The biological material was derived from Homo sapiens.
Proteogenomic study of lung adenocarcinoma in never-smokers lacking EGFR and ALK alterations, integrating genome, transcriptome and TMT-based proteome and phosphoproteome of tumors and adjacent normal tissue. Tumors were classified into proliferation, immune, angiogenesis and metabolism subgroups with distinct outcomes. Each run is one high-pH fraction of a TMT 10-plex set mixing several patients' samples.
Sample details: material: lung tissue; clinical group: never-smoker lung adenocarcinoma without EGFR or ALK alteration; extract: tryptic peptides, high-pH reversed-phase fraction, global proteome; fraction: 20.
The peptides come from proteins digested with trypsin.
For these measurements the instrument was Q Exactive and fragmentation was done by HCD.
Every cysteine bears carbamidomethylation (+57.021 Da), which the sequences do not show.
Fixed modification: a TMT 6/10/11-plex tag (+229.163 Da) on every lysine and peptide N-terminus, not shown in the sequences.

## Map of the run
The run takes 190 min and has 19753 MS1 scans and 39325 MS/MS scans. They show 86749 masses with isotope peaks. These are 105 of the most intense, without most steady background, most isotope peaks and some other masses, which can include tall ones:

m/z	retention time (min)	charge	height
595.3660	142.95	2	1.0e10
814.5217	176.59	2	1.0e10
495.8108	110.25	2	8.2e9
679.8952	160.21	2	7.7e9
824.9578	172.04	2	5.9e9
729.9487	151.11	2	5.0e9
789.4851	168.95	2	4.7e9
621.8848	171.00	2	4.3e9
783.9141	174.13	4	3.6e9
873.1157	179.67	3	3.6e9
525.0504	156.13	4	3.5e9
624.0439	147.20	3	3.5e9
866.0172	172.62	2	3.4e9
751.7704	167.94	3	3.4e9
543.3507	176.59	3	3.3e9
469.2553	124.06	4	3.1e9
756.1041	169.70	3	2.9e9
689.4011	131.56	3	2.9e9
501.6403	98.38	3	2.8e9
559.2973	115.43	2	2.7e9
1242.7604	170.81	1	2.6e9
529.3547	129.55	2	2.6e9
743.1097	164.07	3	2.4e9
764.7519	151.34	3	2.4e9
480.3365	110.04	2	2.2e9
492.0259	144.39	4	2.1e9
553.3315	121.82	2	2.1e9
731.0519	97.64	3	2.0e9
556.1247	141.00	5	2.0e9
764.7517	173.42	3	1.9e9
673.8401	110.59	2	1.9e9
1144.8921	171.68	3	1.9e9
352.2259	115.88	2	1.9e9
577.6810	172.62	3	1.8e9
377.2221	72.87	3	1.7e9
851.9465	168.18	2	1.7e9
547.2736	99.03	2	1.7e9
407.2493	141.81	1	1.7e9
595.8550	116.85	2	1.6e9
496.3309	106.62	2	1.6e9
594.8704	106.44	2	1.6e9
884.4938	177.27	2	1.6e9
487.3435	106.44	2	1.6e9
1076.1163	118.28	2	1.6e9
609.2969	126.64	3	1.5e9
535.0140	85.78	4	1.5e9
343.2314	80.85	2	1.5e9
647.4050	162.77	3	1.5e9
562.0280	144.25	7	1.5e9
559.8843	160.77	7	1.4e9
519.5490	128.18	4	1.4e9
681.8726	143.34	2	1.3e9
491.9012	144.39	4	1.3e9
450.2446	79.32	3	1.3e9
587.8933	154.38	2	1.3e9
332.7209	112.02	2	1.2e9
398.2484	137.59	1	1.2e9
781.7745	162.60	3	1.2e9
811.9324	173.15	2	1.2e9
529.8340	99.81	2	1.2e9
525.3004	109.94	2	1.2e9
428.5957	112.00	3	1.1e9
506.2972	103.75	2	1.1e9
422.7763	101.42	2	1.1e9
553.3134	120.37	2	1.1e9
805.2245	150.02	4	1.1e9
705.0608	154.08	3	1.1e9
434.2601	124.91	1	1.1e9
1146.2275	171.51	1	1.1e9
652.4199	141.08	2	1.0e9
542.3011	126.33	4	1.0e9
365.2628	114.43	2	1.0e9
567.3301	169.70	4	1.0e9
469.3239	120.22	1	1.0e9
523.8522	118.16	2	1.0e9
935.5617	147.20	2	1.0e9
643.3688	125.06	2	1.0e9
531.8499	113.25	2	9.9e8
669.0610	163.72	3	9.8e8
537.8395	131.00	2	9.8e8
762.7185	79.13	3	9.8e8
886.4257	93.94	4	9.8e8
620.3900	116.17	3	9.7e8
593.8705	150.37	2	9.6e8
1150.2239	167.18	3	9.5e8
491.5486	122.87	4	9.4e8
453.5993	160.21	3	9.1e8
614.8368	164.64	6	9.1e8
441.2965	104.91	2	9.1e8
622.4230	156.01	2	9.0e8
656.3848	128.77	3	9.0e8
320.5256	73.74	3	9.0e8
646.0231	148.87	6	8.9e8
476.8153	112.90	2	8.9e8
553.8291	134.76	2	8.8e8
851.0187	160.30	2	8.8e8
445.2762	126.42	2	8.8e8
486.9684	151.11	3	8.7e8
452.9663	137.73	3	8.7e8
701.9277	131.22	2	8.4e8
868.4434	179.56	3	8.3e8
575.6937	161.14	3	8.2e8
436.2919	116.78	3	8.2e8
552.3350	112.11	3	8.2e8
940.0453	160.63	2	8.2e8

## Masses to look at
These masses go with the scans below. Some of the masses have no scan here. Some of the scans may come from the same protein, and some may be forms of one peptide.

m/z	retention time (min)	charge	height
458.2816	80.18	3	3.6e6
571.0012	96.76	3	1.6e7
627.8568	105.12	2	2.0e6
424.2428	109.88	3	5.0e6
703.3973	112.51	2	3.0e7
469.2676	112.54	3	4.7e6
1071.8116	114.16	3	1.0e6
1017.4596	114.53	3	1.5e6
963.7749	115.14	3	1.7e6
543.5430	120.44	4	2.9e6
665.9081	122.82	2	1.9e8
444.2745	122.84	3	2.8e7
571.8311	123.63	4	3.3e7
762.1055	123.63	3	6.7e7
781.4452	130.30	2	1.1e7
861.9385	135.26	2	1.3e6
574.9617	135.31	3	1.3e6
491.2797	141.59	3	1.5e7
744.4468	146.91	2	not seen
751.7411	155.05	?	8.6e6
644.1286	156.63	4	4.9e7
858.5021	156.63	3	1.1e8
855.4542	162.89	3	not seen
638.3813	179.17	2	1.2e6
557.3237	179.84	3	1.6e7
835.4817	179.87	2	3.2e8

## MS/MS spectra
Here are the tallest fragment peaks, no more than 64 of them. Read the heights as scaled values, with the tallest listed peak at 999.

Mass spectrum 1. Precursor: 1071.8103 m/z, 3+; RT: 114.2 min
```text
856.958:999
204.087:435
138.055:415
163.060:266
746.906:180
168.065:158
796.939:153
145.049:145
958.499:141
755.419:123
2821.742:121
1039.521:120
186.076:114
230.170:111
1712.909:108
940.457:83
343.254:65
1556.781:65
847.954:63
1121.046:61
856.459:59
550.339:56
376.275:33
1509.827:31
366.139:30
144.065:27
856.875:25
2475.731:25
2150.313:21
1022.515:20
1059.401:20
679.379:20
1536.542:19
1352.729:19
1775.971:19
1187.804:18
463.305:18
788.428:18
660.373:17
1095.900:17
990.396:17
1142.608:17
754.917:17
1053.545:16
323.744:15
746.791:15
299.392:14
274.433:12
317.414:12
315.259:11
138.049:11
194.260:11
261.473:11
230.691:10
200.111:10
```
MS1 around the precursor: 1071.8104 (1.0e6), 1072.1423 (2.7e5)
Proposed sequence: LN(+1702.58)ITCESSK picked at isotope +1 0.90
Protein: Anoctamin-6 (ANO6, Q4KMQ2)
Assignments:
ion	m/z
y1	376.275
y2	463.305
y3	550.339
y4	679.379
y6	940.457
y7	1053.545
b1	343.254
a1	315.259
HexNAc fragment oxonium	138.055
HexNAc fragment oxonium	144.065
HexNAc-2H2O oxonium	168.065
HexNAc-H2O oxonium	186.076
HexNAc oxonium	204.087
HexHexNAc oxonium	366.139
Y0^2	755.419
Y1^2	856.958
Y2^2	958.499
Y3^2	1039.521
Y0	1509.827
Y1	1712.909
tag ion	230.170

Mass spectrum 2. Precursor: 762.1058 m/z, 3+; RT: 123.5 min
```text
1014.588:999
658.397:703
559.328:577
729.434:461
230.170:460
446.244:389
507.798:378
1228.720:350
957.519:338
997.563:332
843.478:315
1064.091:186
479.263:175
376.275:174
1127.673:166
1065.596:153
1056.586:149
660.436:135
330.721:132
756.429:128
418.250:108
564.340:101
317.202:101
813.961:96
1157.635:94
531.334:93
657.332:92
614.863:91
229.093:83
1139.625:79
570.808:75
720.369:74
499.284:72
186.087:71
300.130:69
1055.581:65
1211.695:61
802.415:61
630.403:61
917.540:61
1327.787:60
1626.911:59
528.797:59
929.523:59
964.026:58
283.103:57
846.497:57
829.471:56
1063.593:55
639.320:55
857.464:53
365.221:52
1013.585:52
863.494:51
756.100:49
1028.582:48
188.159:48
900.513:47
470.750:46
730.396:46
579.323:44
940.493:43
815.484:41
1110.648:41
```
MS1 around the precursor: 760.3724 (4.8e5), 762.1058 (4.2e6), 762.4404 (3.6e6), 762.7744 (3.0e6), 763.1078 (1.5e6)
Proposed sequence: SELVANNVTLPAGEQRK 0.99
Protein: Lamina-associated polypeptide 2, isoform alpha (TMPO, P42166)
Assignments:
ion	m/z
y1	376.275
y3	660.436
y3^2	330.721
y5	846.497
y6	917.540
y7	1014.588
y7^2	507.798
y8	1127.673
y8^2	564.340
y9	1228.720
y9^2	614.863
y10	1327.787
y13	1626.911
y13^2	813.961
y14^2	863.494
b1	317.202
b2	446.244
b3	559.328
b4	658.397
b5	729.434
b6	843.478
b7	957.519
b8	1056.586
b9	1157.635
y5-17	829.471
y6-17	900.513
y7-17	997.563
y7-17^2	499.284
y8-17	1110.648
y9-17	1211.695
b7-17	940.493
b9-18	1139.625
a2	418.250
a3	531.334
a4	630.403
a6	815.484
a7	929.523
precursor-18^3	756.100
precursor-17^3	756.429
internal AN	186.087
internal NN	229.093
internal ANN	300.130
internal PAGEQR	639.320
tag ion	230.170

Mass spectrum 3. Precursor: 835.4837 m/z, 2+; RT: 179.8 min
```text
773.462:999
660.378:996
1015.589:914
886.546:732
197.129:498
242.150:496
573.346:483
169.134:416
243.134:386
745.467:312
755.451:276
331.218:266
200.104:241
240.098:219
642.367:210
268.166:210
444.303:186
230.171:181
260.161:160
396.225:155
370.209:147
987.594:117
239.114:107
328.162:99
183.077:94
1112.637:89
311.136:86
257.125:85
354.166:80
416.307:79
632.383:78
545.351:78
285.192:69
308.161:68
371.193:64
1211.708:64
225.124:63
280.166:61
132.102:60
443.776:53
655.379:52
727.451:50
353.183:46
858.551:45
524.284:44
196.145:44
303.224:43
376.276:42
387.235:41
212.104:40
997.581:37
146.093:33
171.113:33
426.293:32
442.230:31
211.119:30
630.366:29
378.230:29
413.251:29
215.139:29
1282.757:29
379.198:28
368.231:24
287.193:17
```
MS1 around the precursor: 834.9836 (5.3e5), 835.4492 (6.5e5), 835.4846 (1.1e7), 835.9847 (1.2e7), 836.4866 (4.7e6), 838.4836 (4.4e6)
Proposed sequence: TIESILEPVAQQI 0.99
Protein: Vinculin (VCL, P18206)
Assignments:
ion	m/z
y1	132.102
y2	260.161
y6	655.379
b1	331.218
b2	444.303
b3	573.346
b4	660.378
b5	773.462
b6	886.546
b7	1015.589
b8	1112.637
b9	1211.708
b10	1282.757
y2-18	242.150
y2-17	243.134
y3-18	370.209
y3-17	371.193
y4-17	442.230
b2-18	426.293
b4-18	642.367
b5-18	755.451
b7-18	997.581
a1	303.224
a2	416.307
a3	545.351
a4	632.383
a5	745.467
a6	858.551
a7	987.594
internal PV-28	169.134
internal VA	171.113
internal PV	197.129
internal AQ	200.104
internal QQ	257.125
internal PVA	268.166
internal AQQ	328.162
internal PVAQ	396.225
internal PVAQQ	524.284
tag ion	230.171

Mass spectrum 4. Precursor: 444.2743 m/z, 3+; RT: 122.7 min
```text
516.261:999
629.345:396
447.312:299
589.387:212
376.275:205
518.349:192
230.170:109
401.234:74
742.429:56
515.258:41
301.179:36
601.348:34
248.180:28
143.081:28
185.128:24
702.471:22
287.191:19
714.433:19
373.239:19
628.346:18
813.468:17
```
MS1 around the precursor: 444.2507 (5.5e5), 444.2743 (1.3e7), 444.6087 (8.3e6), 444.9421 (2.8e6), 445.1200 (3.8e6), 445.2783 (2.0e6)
Proposed sequence: GNDIIAAAK 0.99
Protein: Vinculin (VCL, P18206)
Assignments:
ion	m/z
y1	376.275
y2	447.312
y3	518.349
y4	589.387
y5	702.471
b1	287.191
b2	401.234
b3	516.261
b4	629.345
b5	742.429
b6	813.468
a2	373.239
a4	601.348
a5	714.433
internal AA	143.081
internal IA	185.128
tag ion	230.170

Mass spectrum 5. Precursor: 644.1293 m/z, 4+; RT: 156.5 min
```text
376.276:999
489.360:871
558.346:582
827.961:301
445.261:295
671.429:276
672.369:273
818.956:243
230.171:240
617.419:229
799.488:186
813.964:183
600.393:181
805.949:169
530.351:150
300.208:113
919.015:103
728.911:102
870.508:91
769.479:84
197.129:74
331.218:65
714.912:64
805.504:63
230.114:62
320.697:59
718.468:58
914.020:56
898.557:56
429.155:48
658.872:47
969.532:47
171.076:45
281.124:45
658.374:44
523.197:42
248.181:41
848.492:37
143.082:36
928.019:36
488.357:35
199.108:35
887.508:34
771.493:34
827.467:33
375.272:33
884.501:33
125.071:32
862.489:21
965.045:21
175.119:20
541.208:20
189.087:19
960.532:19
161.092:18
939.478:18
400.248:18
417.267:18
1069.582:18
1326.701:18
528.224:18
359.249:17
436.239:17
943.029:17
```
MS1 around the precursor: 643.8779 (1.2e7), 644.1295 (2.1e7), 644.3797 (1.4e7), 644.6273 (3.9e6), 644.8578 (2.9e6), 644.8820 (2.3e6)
Proposed sequence: TNLLQVCERIPTISTQLK picked at isotope +1 0.99
Protein: Vinculin (VCL, P18206)
Assignments:
ion	m/z
y1	376.276
y2	489.360
y3	617.419
y4	718.468
y5	805.504
y13^2	887.508
b1	331.218
b2	445.261
b3	558.346
b4	671.429
b5	799.488
b6	898.557
b9^2	672.369
b10^2	728.911
b12^2	827.961
b13^2	884.501
b14^2	928.019
y1-17	359.249
y3-17	600.393
y14-17^2	943.029
b9-17	1326.701
b12-18^2	818.956
b14-18^2	919.015
b15-18^2	969.532
a2	417.267
a3	530.351
a5	771.493
internal ST-28	161.092
internal ST-18	171.076
internal ST	189.087
internal PT	199.108
internal TQ	230.114
tag ion	230.171

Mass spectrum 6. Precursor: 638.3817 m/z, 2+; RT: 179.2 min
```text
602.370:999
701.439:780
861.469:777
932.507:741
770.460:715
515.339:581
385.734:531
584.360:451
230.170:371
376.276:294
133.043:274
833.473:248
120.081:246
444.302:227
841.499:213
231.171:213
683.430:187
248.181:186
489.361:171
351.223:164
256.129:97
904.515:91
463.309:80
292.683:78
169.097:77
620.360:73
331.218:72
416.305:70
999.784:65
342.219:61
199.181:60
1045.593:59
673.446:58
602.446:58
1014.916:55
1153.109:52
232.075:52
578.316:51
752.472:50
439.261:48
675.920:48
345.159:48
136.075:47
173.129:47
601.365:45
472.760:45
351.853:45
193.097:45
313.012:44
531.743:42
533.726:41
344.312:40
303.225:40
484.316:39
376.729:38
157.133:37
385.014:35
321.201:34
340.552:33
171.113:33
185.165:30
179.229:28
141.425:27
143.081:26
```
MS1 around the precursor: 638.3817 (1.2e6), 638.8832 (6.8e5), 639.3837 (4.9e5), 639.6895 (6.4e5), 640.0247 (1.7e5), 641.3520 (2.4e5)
Proposed sequence: TLASVCALLV 0.99
Protein: Microtubule-associated protein 1S (MAP1S, Q66K74)
Assignments:
ion	m/z
y2	231.171
b1	331.218
b2	444.302
b3	515.339
b4	602.370
b5	701.439
b6	861.469
b7	932.507
b8	1045.593
b4-18	584.360
b5-18	683.430
a1	303.225
a2	416.305
a5	673.446
a6	833.473
a7	904.515
internal CA	232.075
internal CAL	345.159
imm(C(cam))	133.043
tag ion	230.170

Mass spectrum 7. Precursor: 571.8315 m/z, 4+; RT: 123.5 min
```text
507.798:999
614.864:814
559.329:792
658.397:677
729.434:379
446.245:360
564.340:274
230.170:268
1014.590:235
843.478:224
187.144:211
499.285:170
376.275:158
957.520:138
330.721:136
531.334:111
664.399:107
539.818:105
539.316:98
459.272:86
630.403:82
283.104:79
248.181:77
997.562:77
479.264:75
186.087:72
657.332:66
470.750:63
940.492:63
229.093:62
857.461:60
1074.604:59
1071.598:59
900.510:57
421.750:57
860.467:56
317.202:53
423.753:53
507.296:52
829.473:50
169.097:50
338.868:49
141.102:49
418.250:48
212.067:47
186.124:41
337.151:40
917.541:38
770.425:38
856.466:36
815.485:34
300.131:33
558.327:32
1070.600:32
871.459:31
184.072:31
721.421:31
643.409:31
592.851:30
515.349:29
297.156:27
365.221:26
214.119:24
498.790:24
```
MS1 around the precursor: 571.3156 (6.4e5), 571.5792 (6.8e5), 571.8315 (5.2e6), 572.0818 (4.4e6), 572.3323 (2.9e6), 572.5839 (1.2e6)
Same neutral mass as scan 2, in a different charge state and at about the same time. Recurring here: that scan's b7, y1, y3^2, y6, y7, y7^2, y8^2 and y9^2.
Proposed sequence: SELVANNVTLPAGEQRK 0.99
Protein: Lamina-associated polypeptide 2, isoform alpha (TMPO, P42166)
Assignments:
ion	m/z
y1	376.275
y3^2	330.721
y5^2	423.753
y6	917.541
y6^2	459.272
y7	1014.590
y7^2	507.798
y7^3	338.868
y8^2	564.340
y9^2	614.864
y10^2	664.399
y11^2	721.421
b1	317.202
b2	446.245
b3	559.329
b4	658.397
b5	729.434
b6	843.478
b7	957.520
y2-17	515.349
y3-17	643.409
y5-17	829.473
y6-17	900.510
y7-17	997.562
y7-18^2	498.790
y7-17^2	499.285
b7-17	940.492
a2	418.250
a3	531.334
a4	630.403
a6	815.485
internal PA-28	141.102
internal PA	169.097
internal AN	186.087
internal NV-28	186.124
internal NV	214.119
internal NN	229.093
internal ANN	300.131
tag ion	230.170

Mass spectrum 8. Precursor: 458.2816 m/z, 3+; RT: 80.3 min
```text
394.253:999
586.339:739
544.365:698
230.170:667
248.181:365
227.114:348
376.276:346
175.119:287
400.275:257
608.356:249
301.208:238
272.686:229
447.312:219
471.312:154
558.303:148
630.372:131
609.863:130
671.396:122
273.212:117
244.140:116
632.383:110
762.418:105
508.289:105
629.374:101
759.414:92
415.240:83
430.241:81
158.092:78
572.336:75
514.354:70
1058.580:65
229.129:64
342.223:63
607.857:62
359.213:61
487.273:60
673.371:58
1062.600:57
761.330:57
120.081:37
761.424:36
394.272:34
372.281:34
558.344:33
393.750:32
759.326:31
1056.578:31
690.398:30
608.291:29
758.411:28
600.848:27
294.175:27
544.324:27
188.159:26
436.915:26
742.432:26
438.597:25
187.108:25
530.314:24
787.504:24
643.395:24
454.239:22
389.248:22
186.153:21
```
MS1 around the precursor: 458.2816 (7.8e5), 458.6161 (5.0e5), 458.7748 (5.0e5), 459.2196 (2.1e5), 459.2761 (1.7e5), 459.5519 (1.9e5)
Proposed sequence: AVAN(+0.98)SRPAK 0.99
Protein: Vinculin (VCL, P18206)
Assignments:
ion	m/z
y1	376.276
y2	447.312
y3	544.365
y3^2	272.686
y5	787.504
y5^2	394.253
b1	301.208
b2	400.275
b3	471.312
b4	586.339
b5	673.371
b6^2	415.240
y4-17^2	342.223
a1	273.212
a2	372.281
a4	558.344
internal SR	244.140
tag ion	230.170

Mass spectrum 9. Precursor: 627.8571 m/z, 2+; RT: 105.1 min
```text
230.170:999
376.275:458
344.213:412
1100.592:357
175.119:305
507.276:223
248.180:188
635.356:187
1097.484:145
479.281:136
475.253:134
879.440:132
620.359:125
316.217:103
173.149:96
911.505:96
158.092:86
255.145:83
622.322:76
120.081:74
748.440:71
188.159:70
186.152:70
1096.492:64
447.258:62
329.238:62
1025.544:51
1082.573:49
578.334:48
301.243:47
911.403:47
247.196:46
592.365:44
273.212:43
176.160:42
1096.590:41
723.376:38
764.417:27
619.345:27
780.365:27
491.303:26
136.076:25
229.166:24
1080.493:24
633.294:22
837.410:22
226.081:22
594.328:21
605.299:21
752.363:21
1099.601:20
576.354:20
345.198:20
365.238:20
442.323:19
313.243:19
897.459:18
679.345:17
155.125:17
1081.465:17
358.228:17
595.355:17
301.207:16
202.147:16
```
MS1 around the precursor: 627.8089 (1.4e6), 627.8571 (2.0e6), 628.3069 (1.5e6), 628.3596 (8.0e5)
Proposed sequence: NYIGSDK 0.99
Protein: Serum amyloid A-1 protein (SAA1, P0DJI8) (or a close relative)
Assignments:
ion	m/z
y1	376.275
y2	491.303
y3	578.334
y4	635.356
y5	748.440
y6	911.505
b1	344.213
b2	507.276
b3	620.359
b5	764.417
b6	879.440
a1	316.217
a2	479.281
a3	592.365
precursor-17^2	619.345
imm(Y)	136.076
tag ion	230.170

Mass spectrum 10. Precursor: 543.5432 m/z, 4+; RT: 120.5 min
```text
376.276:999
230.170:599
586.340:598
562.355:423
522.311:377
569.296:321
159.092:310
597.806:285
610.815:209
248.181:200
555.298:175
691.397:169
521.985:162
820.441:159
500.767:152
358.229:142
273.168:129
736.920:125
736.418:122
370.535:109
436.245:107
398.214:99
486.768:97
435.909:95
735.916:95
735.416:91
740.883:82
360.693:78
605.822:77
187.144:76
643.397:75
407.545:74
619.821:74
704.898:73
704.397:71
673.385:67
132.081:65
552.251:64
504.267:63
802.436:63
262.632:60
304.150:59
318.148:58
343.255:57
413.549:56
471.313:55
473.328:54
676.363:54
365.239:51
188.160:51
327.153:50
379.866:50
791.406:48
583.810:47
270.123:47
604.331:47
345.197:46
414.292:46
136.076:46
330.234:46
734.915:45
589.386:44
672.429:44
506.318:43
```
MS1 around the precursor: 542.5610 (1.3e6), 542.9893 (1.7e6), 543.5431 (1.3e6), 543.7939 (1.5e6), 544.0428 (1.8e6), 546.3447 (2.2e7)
Proposed sequence: QLDEREHTIEEWK 0.99
Protein: Mitogen-activated protein kinase 8 (MAPK8, P45983) (or a close relative)
Assignments:
ion	m/z
y1	376.276
y2	562.355
y3	691.397
y4	820.441
b1	358.229
b2	471.313
b3	586.340
b5^2	436.245
b6^2	500.767
b7^2	569.296
b7^3	379.866
b8^2	619.821
b8^3	413.549
b9^2	676.363
b10^2	740.883
y2-17^2	273.168
y3-18	673.385
y4-18	802.436
b8-18^2	610.815
a1	330.234
internal EREH	552.251
imm(W)	159.092
tag ion	230.170

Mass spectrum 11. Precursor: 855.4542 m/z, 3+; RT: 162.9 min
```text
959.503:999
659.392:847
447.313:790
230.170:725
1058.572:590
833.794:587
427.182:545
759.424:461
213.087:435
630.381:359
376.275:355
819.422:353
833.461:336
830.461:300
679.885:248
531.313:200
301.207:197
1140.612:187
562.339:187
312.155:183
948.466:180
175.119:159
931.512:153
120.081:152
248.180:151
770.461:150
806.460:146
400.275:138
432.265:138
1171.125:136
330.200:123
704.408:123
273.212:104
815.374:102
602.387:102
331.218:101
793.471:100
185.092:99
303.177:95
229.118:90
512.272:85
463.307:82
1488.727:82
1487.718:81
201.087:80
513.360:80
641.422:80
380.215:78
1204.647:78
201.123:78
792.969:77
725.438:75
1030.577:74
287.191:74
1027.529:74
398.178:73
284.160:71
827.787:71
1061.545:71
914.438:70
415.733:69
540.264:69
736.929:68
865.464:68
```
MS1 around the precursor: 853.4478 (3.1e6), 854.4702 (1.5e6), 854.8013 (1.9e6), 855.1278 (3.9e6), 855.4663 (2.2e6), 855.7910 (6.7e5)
Proposed sequence: AVLQEFGRIDILVNN(+0.98)GGM(+15.99)SQR picked at isotope +1 0.50 or AVLQEFGRIDILVN(+0.98)NGGM(+15.99)SQR picked at isotope +1 0.10
Protein: Dehydrogenase/reductase SDR family member 7 (DHRS7, Q9Y394), if the peptide is right
Assignments (best match):
ion	m/z
y1	175.119
y2	303.177
b1	301.207
b2	400.275
b3	513.360
b4	641.422
b5	770.461
b10^2	679.885
b12^2	792.969
a1	273.212
imm(F)	120.081
tag ion	230.170
b12^2+i	793.471

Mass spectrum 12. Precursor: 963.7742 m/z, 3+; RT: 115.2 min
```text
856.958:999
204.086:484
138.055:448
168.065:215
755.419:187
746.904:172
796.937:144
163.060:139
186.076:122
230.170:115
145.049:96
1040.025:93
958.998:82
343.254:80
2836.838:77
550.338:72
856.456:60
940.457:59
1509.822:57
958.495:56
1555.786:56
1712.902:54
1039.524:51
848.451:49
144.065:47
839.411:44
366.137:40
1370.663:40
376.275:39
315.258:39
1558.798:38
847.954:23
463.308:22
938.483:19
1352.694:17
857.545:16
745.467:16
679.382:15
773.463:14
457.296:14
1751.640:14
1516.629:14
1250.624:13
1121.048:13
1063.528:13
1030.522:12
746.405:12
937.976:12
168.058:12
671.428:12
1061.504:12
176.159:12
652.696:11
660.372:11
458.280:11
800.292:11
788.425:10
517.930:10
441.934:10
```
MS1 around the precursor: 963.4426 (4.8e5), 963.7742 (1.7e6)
Proposed sequence: LN(+1378.48)ITCESSK picked at isotope +1 0.90
Protein: Anoctamin-6 (ANO6, Q4KMQ2)
Assignments:
ion	m/z
y1	376.275
y2	463.308
y3	550.338
y4	679.382
y5	839.411
y6	940.457
b1	343.254
b2	457.296
b4	671.428
a1	315.258
HexNAc fragment oxonium	138.055
HexNAc fragment oxonium	144.065
HexNAc-2H2O oxonium	168.065
HexNAc-H2O oxonium	186.076
HexNAc oxonium	204.086
HexHexNAc oxonium	366.137
Y0^2	755.419
Y1^2	856.958
Y2^2	958.495
Y3^2	1039.524
Y0	1509.822
Y1	1712.902
tag ion	230.170
Y2^2+i	958.998
Y3^2+i	1040.025

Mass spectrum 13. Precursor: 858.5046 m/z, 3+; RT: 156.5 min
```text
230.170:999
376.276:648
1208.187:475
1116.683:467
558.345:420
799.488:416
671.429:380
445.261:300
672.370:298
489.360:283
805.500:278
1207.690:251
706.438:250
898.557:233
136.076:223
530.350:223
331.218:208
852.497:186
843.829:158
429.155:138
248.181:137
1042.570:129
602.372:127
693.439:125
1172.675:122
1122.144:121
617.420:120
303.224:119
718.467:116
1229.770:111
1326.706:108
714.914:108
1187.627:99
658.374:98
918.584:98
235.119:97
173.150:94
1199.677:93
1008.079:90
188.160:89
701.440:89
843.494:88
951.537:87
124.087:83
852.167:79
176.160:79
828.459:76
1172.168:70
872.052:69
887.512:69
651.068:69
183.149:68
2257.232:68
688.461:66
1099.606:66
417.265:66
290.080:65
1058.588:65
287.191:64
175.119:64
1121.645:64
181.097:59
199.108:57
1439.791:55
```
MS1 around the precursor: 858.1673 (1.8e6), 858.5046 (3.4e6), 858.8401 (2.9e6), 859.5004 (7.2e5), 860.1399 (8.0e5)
Proposed sequence: TNLLQVCERIPTISTQLK picked at isotope +1 0.99
Protein: Vinculin (VCL, P18206)
Assignments:
ion	m/z
y1	376.276
y2	489.360
y3	617.420
y4	718.467
y5	805.500
y6	918.584
y8	1116.683
y9	1229.770
y10^2	693.439
y13^2	887.512
y14^2	951.537
y15^2	1008.079
y17^2	1121.645
b1	331.218
b2	445.261
b3	558.345
b4	671.429
b5	799.488
b6	898.557
b7	1058.588
b8	1187.627
b9^2	672.370
b16^2	1042.570
y4-17	701.440
b9-17	1326.706
b10-17	1439.791
a1	303.224
a2	417.265
a3	530.350
precursor-18^3	852.167
precursor-17^3	852.497
internal PT-18	181.097
internal PT	199.108
internal CE	290.080
tag ion	230.170
y17^2+i	1122.144

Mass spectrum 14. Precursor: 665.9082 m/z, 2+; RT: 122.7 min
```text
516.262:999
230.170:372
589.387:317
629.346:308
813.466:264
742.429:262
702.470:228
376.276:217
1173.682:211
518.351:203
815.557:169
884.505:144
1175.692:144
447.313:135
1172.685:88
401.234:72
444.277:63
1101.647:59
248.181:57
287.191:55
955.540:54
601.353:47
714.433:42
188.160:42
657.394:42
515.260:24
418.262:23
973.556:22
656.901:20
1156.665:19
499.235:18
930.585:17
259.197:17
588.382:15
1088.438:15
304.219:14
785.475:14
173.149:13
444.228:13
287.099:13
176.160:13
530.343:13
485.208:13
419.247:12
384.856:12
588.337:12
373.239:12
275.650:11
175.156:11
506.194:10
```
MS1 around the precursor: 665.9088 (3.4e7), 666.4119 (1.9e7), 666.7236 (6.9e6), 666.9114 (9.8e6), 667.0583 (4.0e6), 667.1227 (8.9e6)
The same neutral mass as scan 4, in a different charge state and at about the same time. The peaks in common include that scan's b4, b5, b6, y1, y2, y3, y4 and y5.
Proposed sequence: GNDIIAAAK 0.99
Protein: Vinculin (VCL, P18206)
Assignments:
ion	m/z
y1	376.276
y2	447.313
y3	518.351
y4	589.387
y5	702.470
y6	815.557
y7	930.585
b1	287.191
b2	401.234
b3	516.262
b4	629.346
b5	742.429
b6	813.466
b7	884.505
b8	955.540
b3-17	499.235
a1	259.197
a2	373.239
a4	601.353
a5	714.433
a6	785.475
precursor-18^2	656.901
precursor-17^2	657.394
tag ion	230.170

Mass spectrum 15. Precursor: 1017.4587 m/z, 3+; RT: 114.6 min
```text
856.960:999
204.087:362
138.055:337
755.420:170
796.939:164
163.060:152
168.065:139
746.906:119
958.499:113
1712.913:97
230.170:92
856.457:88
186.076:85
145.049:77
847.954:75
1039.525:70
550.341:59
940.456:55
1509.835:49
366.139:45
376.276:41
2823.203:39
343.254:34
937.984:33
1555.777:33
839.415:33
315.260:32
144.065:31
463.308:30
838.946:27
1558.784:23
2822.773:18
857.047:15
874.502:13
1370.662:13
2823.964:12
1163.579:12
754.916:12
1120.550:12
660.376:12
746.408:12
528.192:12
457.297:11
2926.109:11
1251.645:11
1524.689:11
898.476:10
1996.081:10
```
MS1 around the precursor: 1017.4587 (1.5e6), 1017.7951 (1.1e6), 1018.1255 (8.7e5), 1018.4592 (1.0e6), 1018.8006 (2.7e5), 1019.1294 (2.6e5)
Proposed sequence: LN(+1540.53)ITCESSK 0.90
Protein: Anoctamin-6 (ANO6, Q4KMQ2)
Assignments:
ion	m/z
y1	376.276
y2	463.308
y3	550.341
y5	839.415
y6	940.456
b1	343.254
b2	457.297
a1	315.260
HexNAc fragment oxonium	138.055
HexNAc fragment oxonium	144.065
HexNAc-2H2O oxonium	168.065
HexNAc-H2O oxonium	186.076
HexNAc oxonium	204.087
HexHexNAc oxonium	366.139
Hex2HexNAc oxonium	528.192
Y0^2	755.420
Y1^2	856.960
Y2^2	958.499
Y3^2	1039.525
Y4^2	1120.550
Y0	1509.835
Y1	1712.913
tag ion	230.170

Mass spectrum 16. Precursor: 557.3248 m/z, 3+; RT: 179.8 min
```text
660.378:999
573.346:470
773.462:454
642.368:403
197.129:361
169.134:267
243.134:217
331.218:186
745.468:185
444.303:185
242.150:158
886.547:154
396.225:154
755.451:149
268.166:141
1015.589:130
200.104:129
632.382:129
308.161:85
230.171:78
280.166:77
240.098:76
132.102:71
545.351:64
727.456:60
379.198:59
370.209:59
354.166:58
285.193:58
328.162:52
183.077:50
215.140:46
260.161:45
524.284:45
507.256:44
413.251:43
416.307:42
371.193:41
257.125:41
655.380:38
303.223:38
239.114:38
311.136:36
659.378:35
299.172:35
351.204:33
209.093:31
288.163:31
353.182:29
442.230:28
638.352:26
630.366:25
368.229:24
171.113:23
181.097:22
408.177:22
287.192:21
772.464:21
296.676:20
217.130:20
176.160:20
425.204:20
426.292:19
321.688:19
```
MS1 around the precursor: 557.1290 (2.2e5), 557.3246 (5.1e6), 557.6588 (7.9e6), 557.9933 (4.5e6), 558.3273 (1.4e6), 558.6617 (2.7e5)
The same neutral mass as scan 3, in a different charge state and at about the same time. The peaks in common include that scan's b3, b4, b5, b6, b7, y1, y2 and y6.
Proposed sequence: TIESILEPVAQQI 0.99
Protein: Vinculin (VCL, P18206)
Assignments:
ion	m/z
y1	132.102
y2	260.161
y6	655.380
b1	331.218
b2	444.303
b3	573.346
b4	660.378
b5	773.462
b6	886.547
b7	1015.589
y2-18	242.150
y2-17	243.134
y3-18	370.209
y3-17	371.193
y4-17	442.230
y6-17	638.352
b2-18	426.292
b4-18	642.368
b5-18	755.451
a1	303.223
a2	416.307
a3	545.351
a4	632.382
a5	745.468
internal PV-28	169.134
internal VA	171.113
internal PV	197.129
internal AQ	200.104
internal QQ	257.125
internal PVA	268.166
internal VAQ	299.172
internal AQQ	328.162
internal PVAQ	396.225
internal PVAQQ	524.284
tag ion	230.171

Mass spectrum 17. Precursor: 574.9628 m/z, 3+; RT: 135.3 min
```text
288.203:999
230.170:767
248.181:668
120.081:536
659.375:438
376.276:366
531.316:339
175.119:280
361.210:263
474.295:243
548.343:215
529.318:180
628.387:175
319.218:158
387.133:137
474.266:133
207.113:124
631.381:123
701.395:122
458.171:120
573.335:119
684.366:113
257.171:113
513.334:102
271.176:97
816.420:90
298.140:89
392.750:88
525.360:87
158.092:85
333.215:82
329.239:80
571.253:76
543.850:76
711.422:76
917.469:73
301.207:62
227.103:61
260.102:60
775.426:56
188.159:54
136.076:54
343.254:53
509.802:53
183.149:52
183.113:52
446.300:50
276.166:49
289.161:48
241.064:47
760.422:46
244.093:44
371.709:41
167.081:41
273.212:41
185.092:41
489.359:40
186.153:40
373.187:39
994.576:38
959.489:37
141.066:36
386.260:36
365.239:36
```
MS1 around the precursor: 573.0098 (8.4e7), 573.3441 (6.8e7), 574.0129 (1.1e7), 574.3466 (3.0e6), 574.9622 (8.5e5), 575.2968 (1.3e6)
Proposed sequence: MLGQM(+15.99)TDQVADLR 0.99
Protein: Vinculin (VCL, P18206)
Assignments:
ion	m/z
y1	175.119
y2	288.203
y4	474.266
y5	573.335
y6	701.395
y7	816.420
y8	917.469
b1	361.210
b2	474.295
b3	531.316
b4	659.375
y1-17	158.092
y2-17	271.176
y6-17	684.366
a1	333.215
a2	446.300
a4	631.381
tag ion	230.170

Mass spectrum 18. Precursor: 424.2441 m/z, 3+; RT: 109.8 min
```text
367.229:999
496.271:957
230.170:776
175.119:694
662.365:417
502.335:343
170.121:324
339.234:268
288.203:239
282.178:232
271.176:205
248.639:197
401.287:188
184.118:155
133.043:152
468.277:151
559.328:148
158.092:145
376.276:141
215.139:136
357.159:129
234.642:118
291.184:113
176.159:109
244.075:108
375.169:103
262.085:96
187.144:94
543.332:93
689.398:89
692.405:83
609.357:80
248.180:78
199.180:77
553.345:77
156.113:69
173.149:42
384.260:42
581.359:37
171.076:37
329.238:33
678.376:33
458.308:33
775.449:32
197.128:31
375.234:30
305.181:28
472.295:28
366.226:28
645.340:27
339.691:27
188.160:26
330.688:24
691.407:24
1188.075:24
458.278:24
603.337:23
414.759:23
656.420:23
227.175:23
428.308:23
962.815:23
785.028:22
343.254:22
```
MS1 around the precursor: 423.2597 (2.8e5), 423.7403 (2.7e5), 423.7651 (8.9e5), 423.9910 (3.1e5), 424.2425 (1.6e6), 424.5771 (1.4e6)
Proposed sequence: HELCTLIR 0.99
Protein: Mitochondrial-processing peptidase subunit alpha (PMPCA, Q10713)
Assignments:
ion	m/z
y1	175.119
y2	288.203
y3	401.287
y4	502.335
y5	662.365
y6	775.449
b1	367.229
b1^2	184.118
b2	496.271
b2^2	248.639
b3	609.357
b3^2	305.181
y1-17	158.092
y2-17	271.176
y3-17	384.260
y5-17	645.340
a1	339.234
a2	468.277
a3	581.359
internal TL-28	187.144
internal TL-18	197.128
internal LI-28	199.180
internal TL	215.139
internal LI	227.175
internal CT-18	244.075
internal CT	262.085
internal LCT-18	357.159
internal LCT	375.169
imm(C(cam))	133.043
tag ion	230.170

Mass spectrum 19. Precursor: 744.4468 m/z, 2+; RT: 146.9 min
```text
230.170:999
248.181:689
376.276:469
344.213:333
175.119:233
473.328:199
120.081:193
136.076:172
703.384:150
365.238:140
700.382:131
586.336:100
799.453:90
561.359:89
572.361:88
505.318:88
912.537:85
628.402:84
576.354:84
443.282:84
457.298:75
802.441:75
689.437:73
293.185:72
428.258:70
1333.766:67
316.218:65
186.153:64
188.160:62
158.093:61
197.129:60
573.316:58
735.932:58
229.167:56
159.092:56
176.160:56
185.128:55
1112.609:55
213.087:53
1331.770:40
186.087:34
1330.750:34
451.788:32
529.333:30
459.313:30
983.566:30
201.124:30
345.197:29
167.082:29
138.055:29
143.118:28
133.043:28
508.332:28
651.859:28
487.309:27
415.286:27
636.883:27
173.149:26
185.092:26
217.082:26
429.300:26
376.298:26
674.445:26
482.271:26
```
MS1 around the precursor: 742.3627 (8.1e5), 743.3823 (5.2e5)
Proposed sequence: NLENVLAEK 0.99
Protein: Ninein (NIN, Q8N4C6)
Assignments:
ion	m/z
y1	376.276
y2	505.318
y3	576.354
y4	689.437
b1	344.213
b2	457.298
b3	586.336
b4	700.382
b5	799.453
b6	912.537
b7	983.566
b8	1112.609
y2-18	487.309
a1	316.218
a2	429.300
precursor-17^2	735.932
tag ion	230.170

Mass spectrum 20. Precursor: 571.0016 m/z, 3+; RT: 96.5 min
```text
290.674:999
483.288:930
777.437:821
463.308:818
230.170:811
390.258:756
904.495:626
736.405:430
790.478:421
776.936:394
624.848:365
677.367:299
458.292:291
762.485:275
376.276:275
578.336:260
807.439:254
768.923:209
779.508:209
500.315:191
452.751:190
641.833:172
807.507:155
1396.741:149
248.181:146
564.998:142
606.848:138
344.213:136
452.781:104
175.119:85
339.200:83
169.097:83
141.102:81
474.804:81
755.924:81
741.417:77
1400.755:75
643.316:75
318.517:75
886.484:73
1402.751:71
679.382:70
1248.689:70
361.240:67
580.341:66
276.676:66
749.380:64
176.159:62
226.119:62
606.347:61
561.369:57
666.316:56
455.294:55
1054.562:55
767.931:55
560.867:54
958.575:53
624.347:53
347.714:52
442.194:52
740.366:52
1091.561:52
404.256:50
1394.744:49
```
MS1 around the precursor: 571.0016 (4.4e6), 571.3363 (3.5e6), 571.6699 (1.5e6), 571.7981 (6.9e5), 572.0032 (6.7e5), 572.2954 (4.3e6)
Proposed sequence: NRPPLPAGTN(+0.98)SK 0.99
Protein: Lamina-associated polypeptide 2, isoform alpha (TMPO, P42166)
Assignments:
ion	m/z
y1	376.276
y2	463.308
y3	578.336
y4	679.382
y5	736.405
y6	807.439
y7	904.495
y7^2	452.751
y10^2	606.347
b1	344.213
b2	500.315
b4^2	347.714
b5	807.507
b5^2	404.256
b6^2	452.781
b10	1248.689
b10^2	624.848
y7-18	886.484
b2-17	483.288
b3-17	580.341
b3-17^2	290.674
b4-17^2	339.200
b5-17	790.478
b7-17	958.575
a5	779.508
precursor-18^3	564.998
internal PA-28	141.102
internal PA	169.097
internal PAG	226.119
internal PAGTN(+0.98)	442.194
tag ion	230.170

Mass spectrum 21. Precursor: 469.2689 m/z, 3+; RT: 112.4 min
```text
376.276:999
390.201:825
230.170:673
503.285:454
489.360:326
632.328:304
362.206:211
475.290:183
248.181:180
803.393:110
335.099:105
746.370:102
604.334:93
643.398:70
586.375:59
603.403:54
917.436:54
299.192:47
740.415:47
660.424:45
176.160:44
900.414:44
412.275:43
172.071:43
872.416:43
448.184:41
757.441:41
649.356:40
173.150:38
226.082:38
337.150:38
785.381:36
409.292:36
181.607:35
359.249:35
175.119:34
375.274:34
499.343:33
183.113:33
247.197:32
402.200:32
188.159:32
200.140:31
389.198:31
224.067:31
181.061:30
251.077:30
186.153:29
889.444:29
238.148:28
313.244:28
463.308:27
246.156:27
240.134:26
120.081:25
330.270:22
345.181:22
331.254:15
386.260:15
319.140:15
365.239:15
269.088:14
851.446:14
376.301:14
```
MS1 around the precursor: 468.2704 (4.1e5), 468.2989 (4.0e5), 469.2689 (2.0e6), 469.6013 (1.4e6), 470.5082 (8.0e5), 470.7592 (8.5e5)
Proposed sequence: CLENGNLK 0.99
Protein: Dehydrogenase/reductase SDR family member 7 (DHRS7, Q9Y394)
Assignments:
ion	m/z
y1	376.276
y2	489.360
y3	603.403
y4	660.424
b1	390.201
b2	503.285
b3	632.328
b4	746.370
b5	803.393
b6	917.436
y1-17	359.249
y3-17	586.375
y4-17	643.398
y5-17	757.441
b5-18	785.381
b6-17	900.414
a1	362.206
a2	475.290
a3	604.334
a6	889.444
internal NG	172.071
tag ion	230.170

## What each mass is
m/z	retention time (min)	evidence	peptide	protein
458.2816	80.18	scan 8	AVAN(+0.98)SRPAK	VCL
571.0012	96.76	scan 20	NRPPLPAGTN(+0.98)SK	TMPO
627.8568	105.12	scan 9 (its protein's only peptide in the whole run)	NYIGSDK	SAA1 (or a close relative) (rests on one peptide)
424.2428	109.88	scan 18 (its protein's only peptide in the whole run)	HELCTLIR	PMPCA (rests on one peptide)
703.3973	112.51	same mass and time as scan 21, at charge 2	CLENGNLK	DHRS7
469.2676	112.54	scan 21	CLENGNLK	DHRS7
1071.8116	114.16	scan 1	LN(+1702.58)ITCESSK picked at isotope +1	ANO6
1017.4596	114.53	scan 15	LN(+1540.53)ITCESSK	ANO6
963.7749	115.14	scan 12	LN(+1378.48)ITCESSK picked at isotope +1	ANO6
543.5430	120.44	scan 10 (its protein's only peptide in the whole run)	QLDEREHTIEEWK	MAPK8 (or a close relative) (rests on one peptide)
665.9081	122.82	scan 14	GNDIIAAAK	VCL
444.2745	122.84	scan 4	GNDIIAAAK	VCL
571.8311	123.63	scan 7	SELVANNVTLPAGEQRK	TMPO
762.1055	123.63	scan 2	SELVANNVTLPAGEQRK	TMPO
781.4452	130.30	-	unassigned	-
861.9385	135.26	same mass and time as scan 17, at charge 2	MLGQM(+15.99)TDQVADLR	VCL
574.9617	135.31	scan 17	MLGQM(+15.99)TDQVADLR	VCL
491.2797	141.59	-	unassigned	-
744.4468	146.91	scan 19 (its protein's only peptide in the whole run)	NLENVLAEK	NIN (rests on one peptide)
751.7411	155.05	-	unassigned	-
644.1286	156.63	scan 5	TNLLQVCERIPTISTQLK picked at isotope +1	VCL
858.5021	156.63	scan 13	TNLLQVCERIPTISTQLK picked at isotope +1	VCL
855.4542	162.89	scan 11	AVLQEFGRIDILVNN(+0.98)GGM(+15.99)SQR picked at isotope +1 (uncertain)	DHRS7, if the peptide is right
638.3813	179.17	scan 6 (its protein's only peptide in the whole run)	TLASVCALLV	MAP1S (rests on one peptide)
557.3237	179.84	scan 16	TIESILEPVAQQI	VCL
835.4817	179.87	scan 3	TIESILEPVAQQI	VCL

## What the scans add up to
- Scans 2, 7 and 20: 2 peptides of Lamina-associated polypeptide 2, isoform alpha (TMPO, P42166). These scans cover residues 18-34 and 49-60 of its 694 residues.
- Scans 3, 4, 5, 8, 13, 14, 16 and 17: 5 peptides of Vinculin (VCL, P18206). These scans cover residues 8-20, 327-339, 480-488, 984-992 and 1047-1064 of its 1134 residues.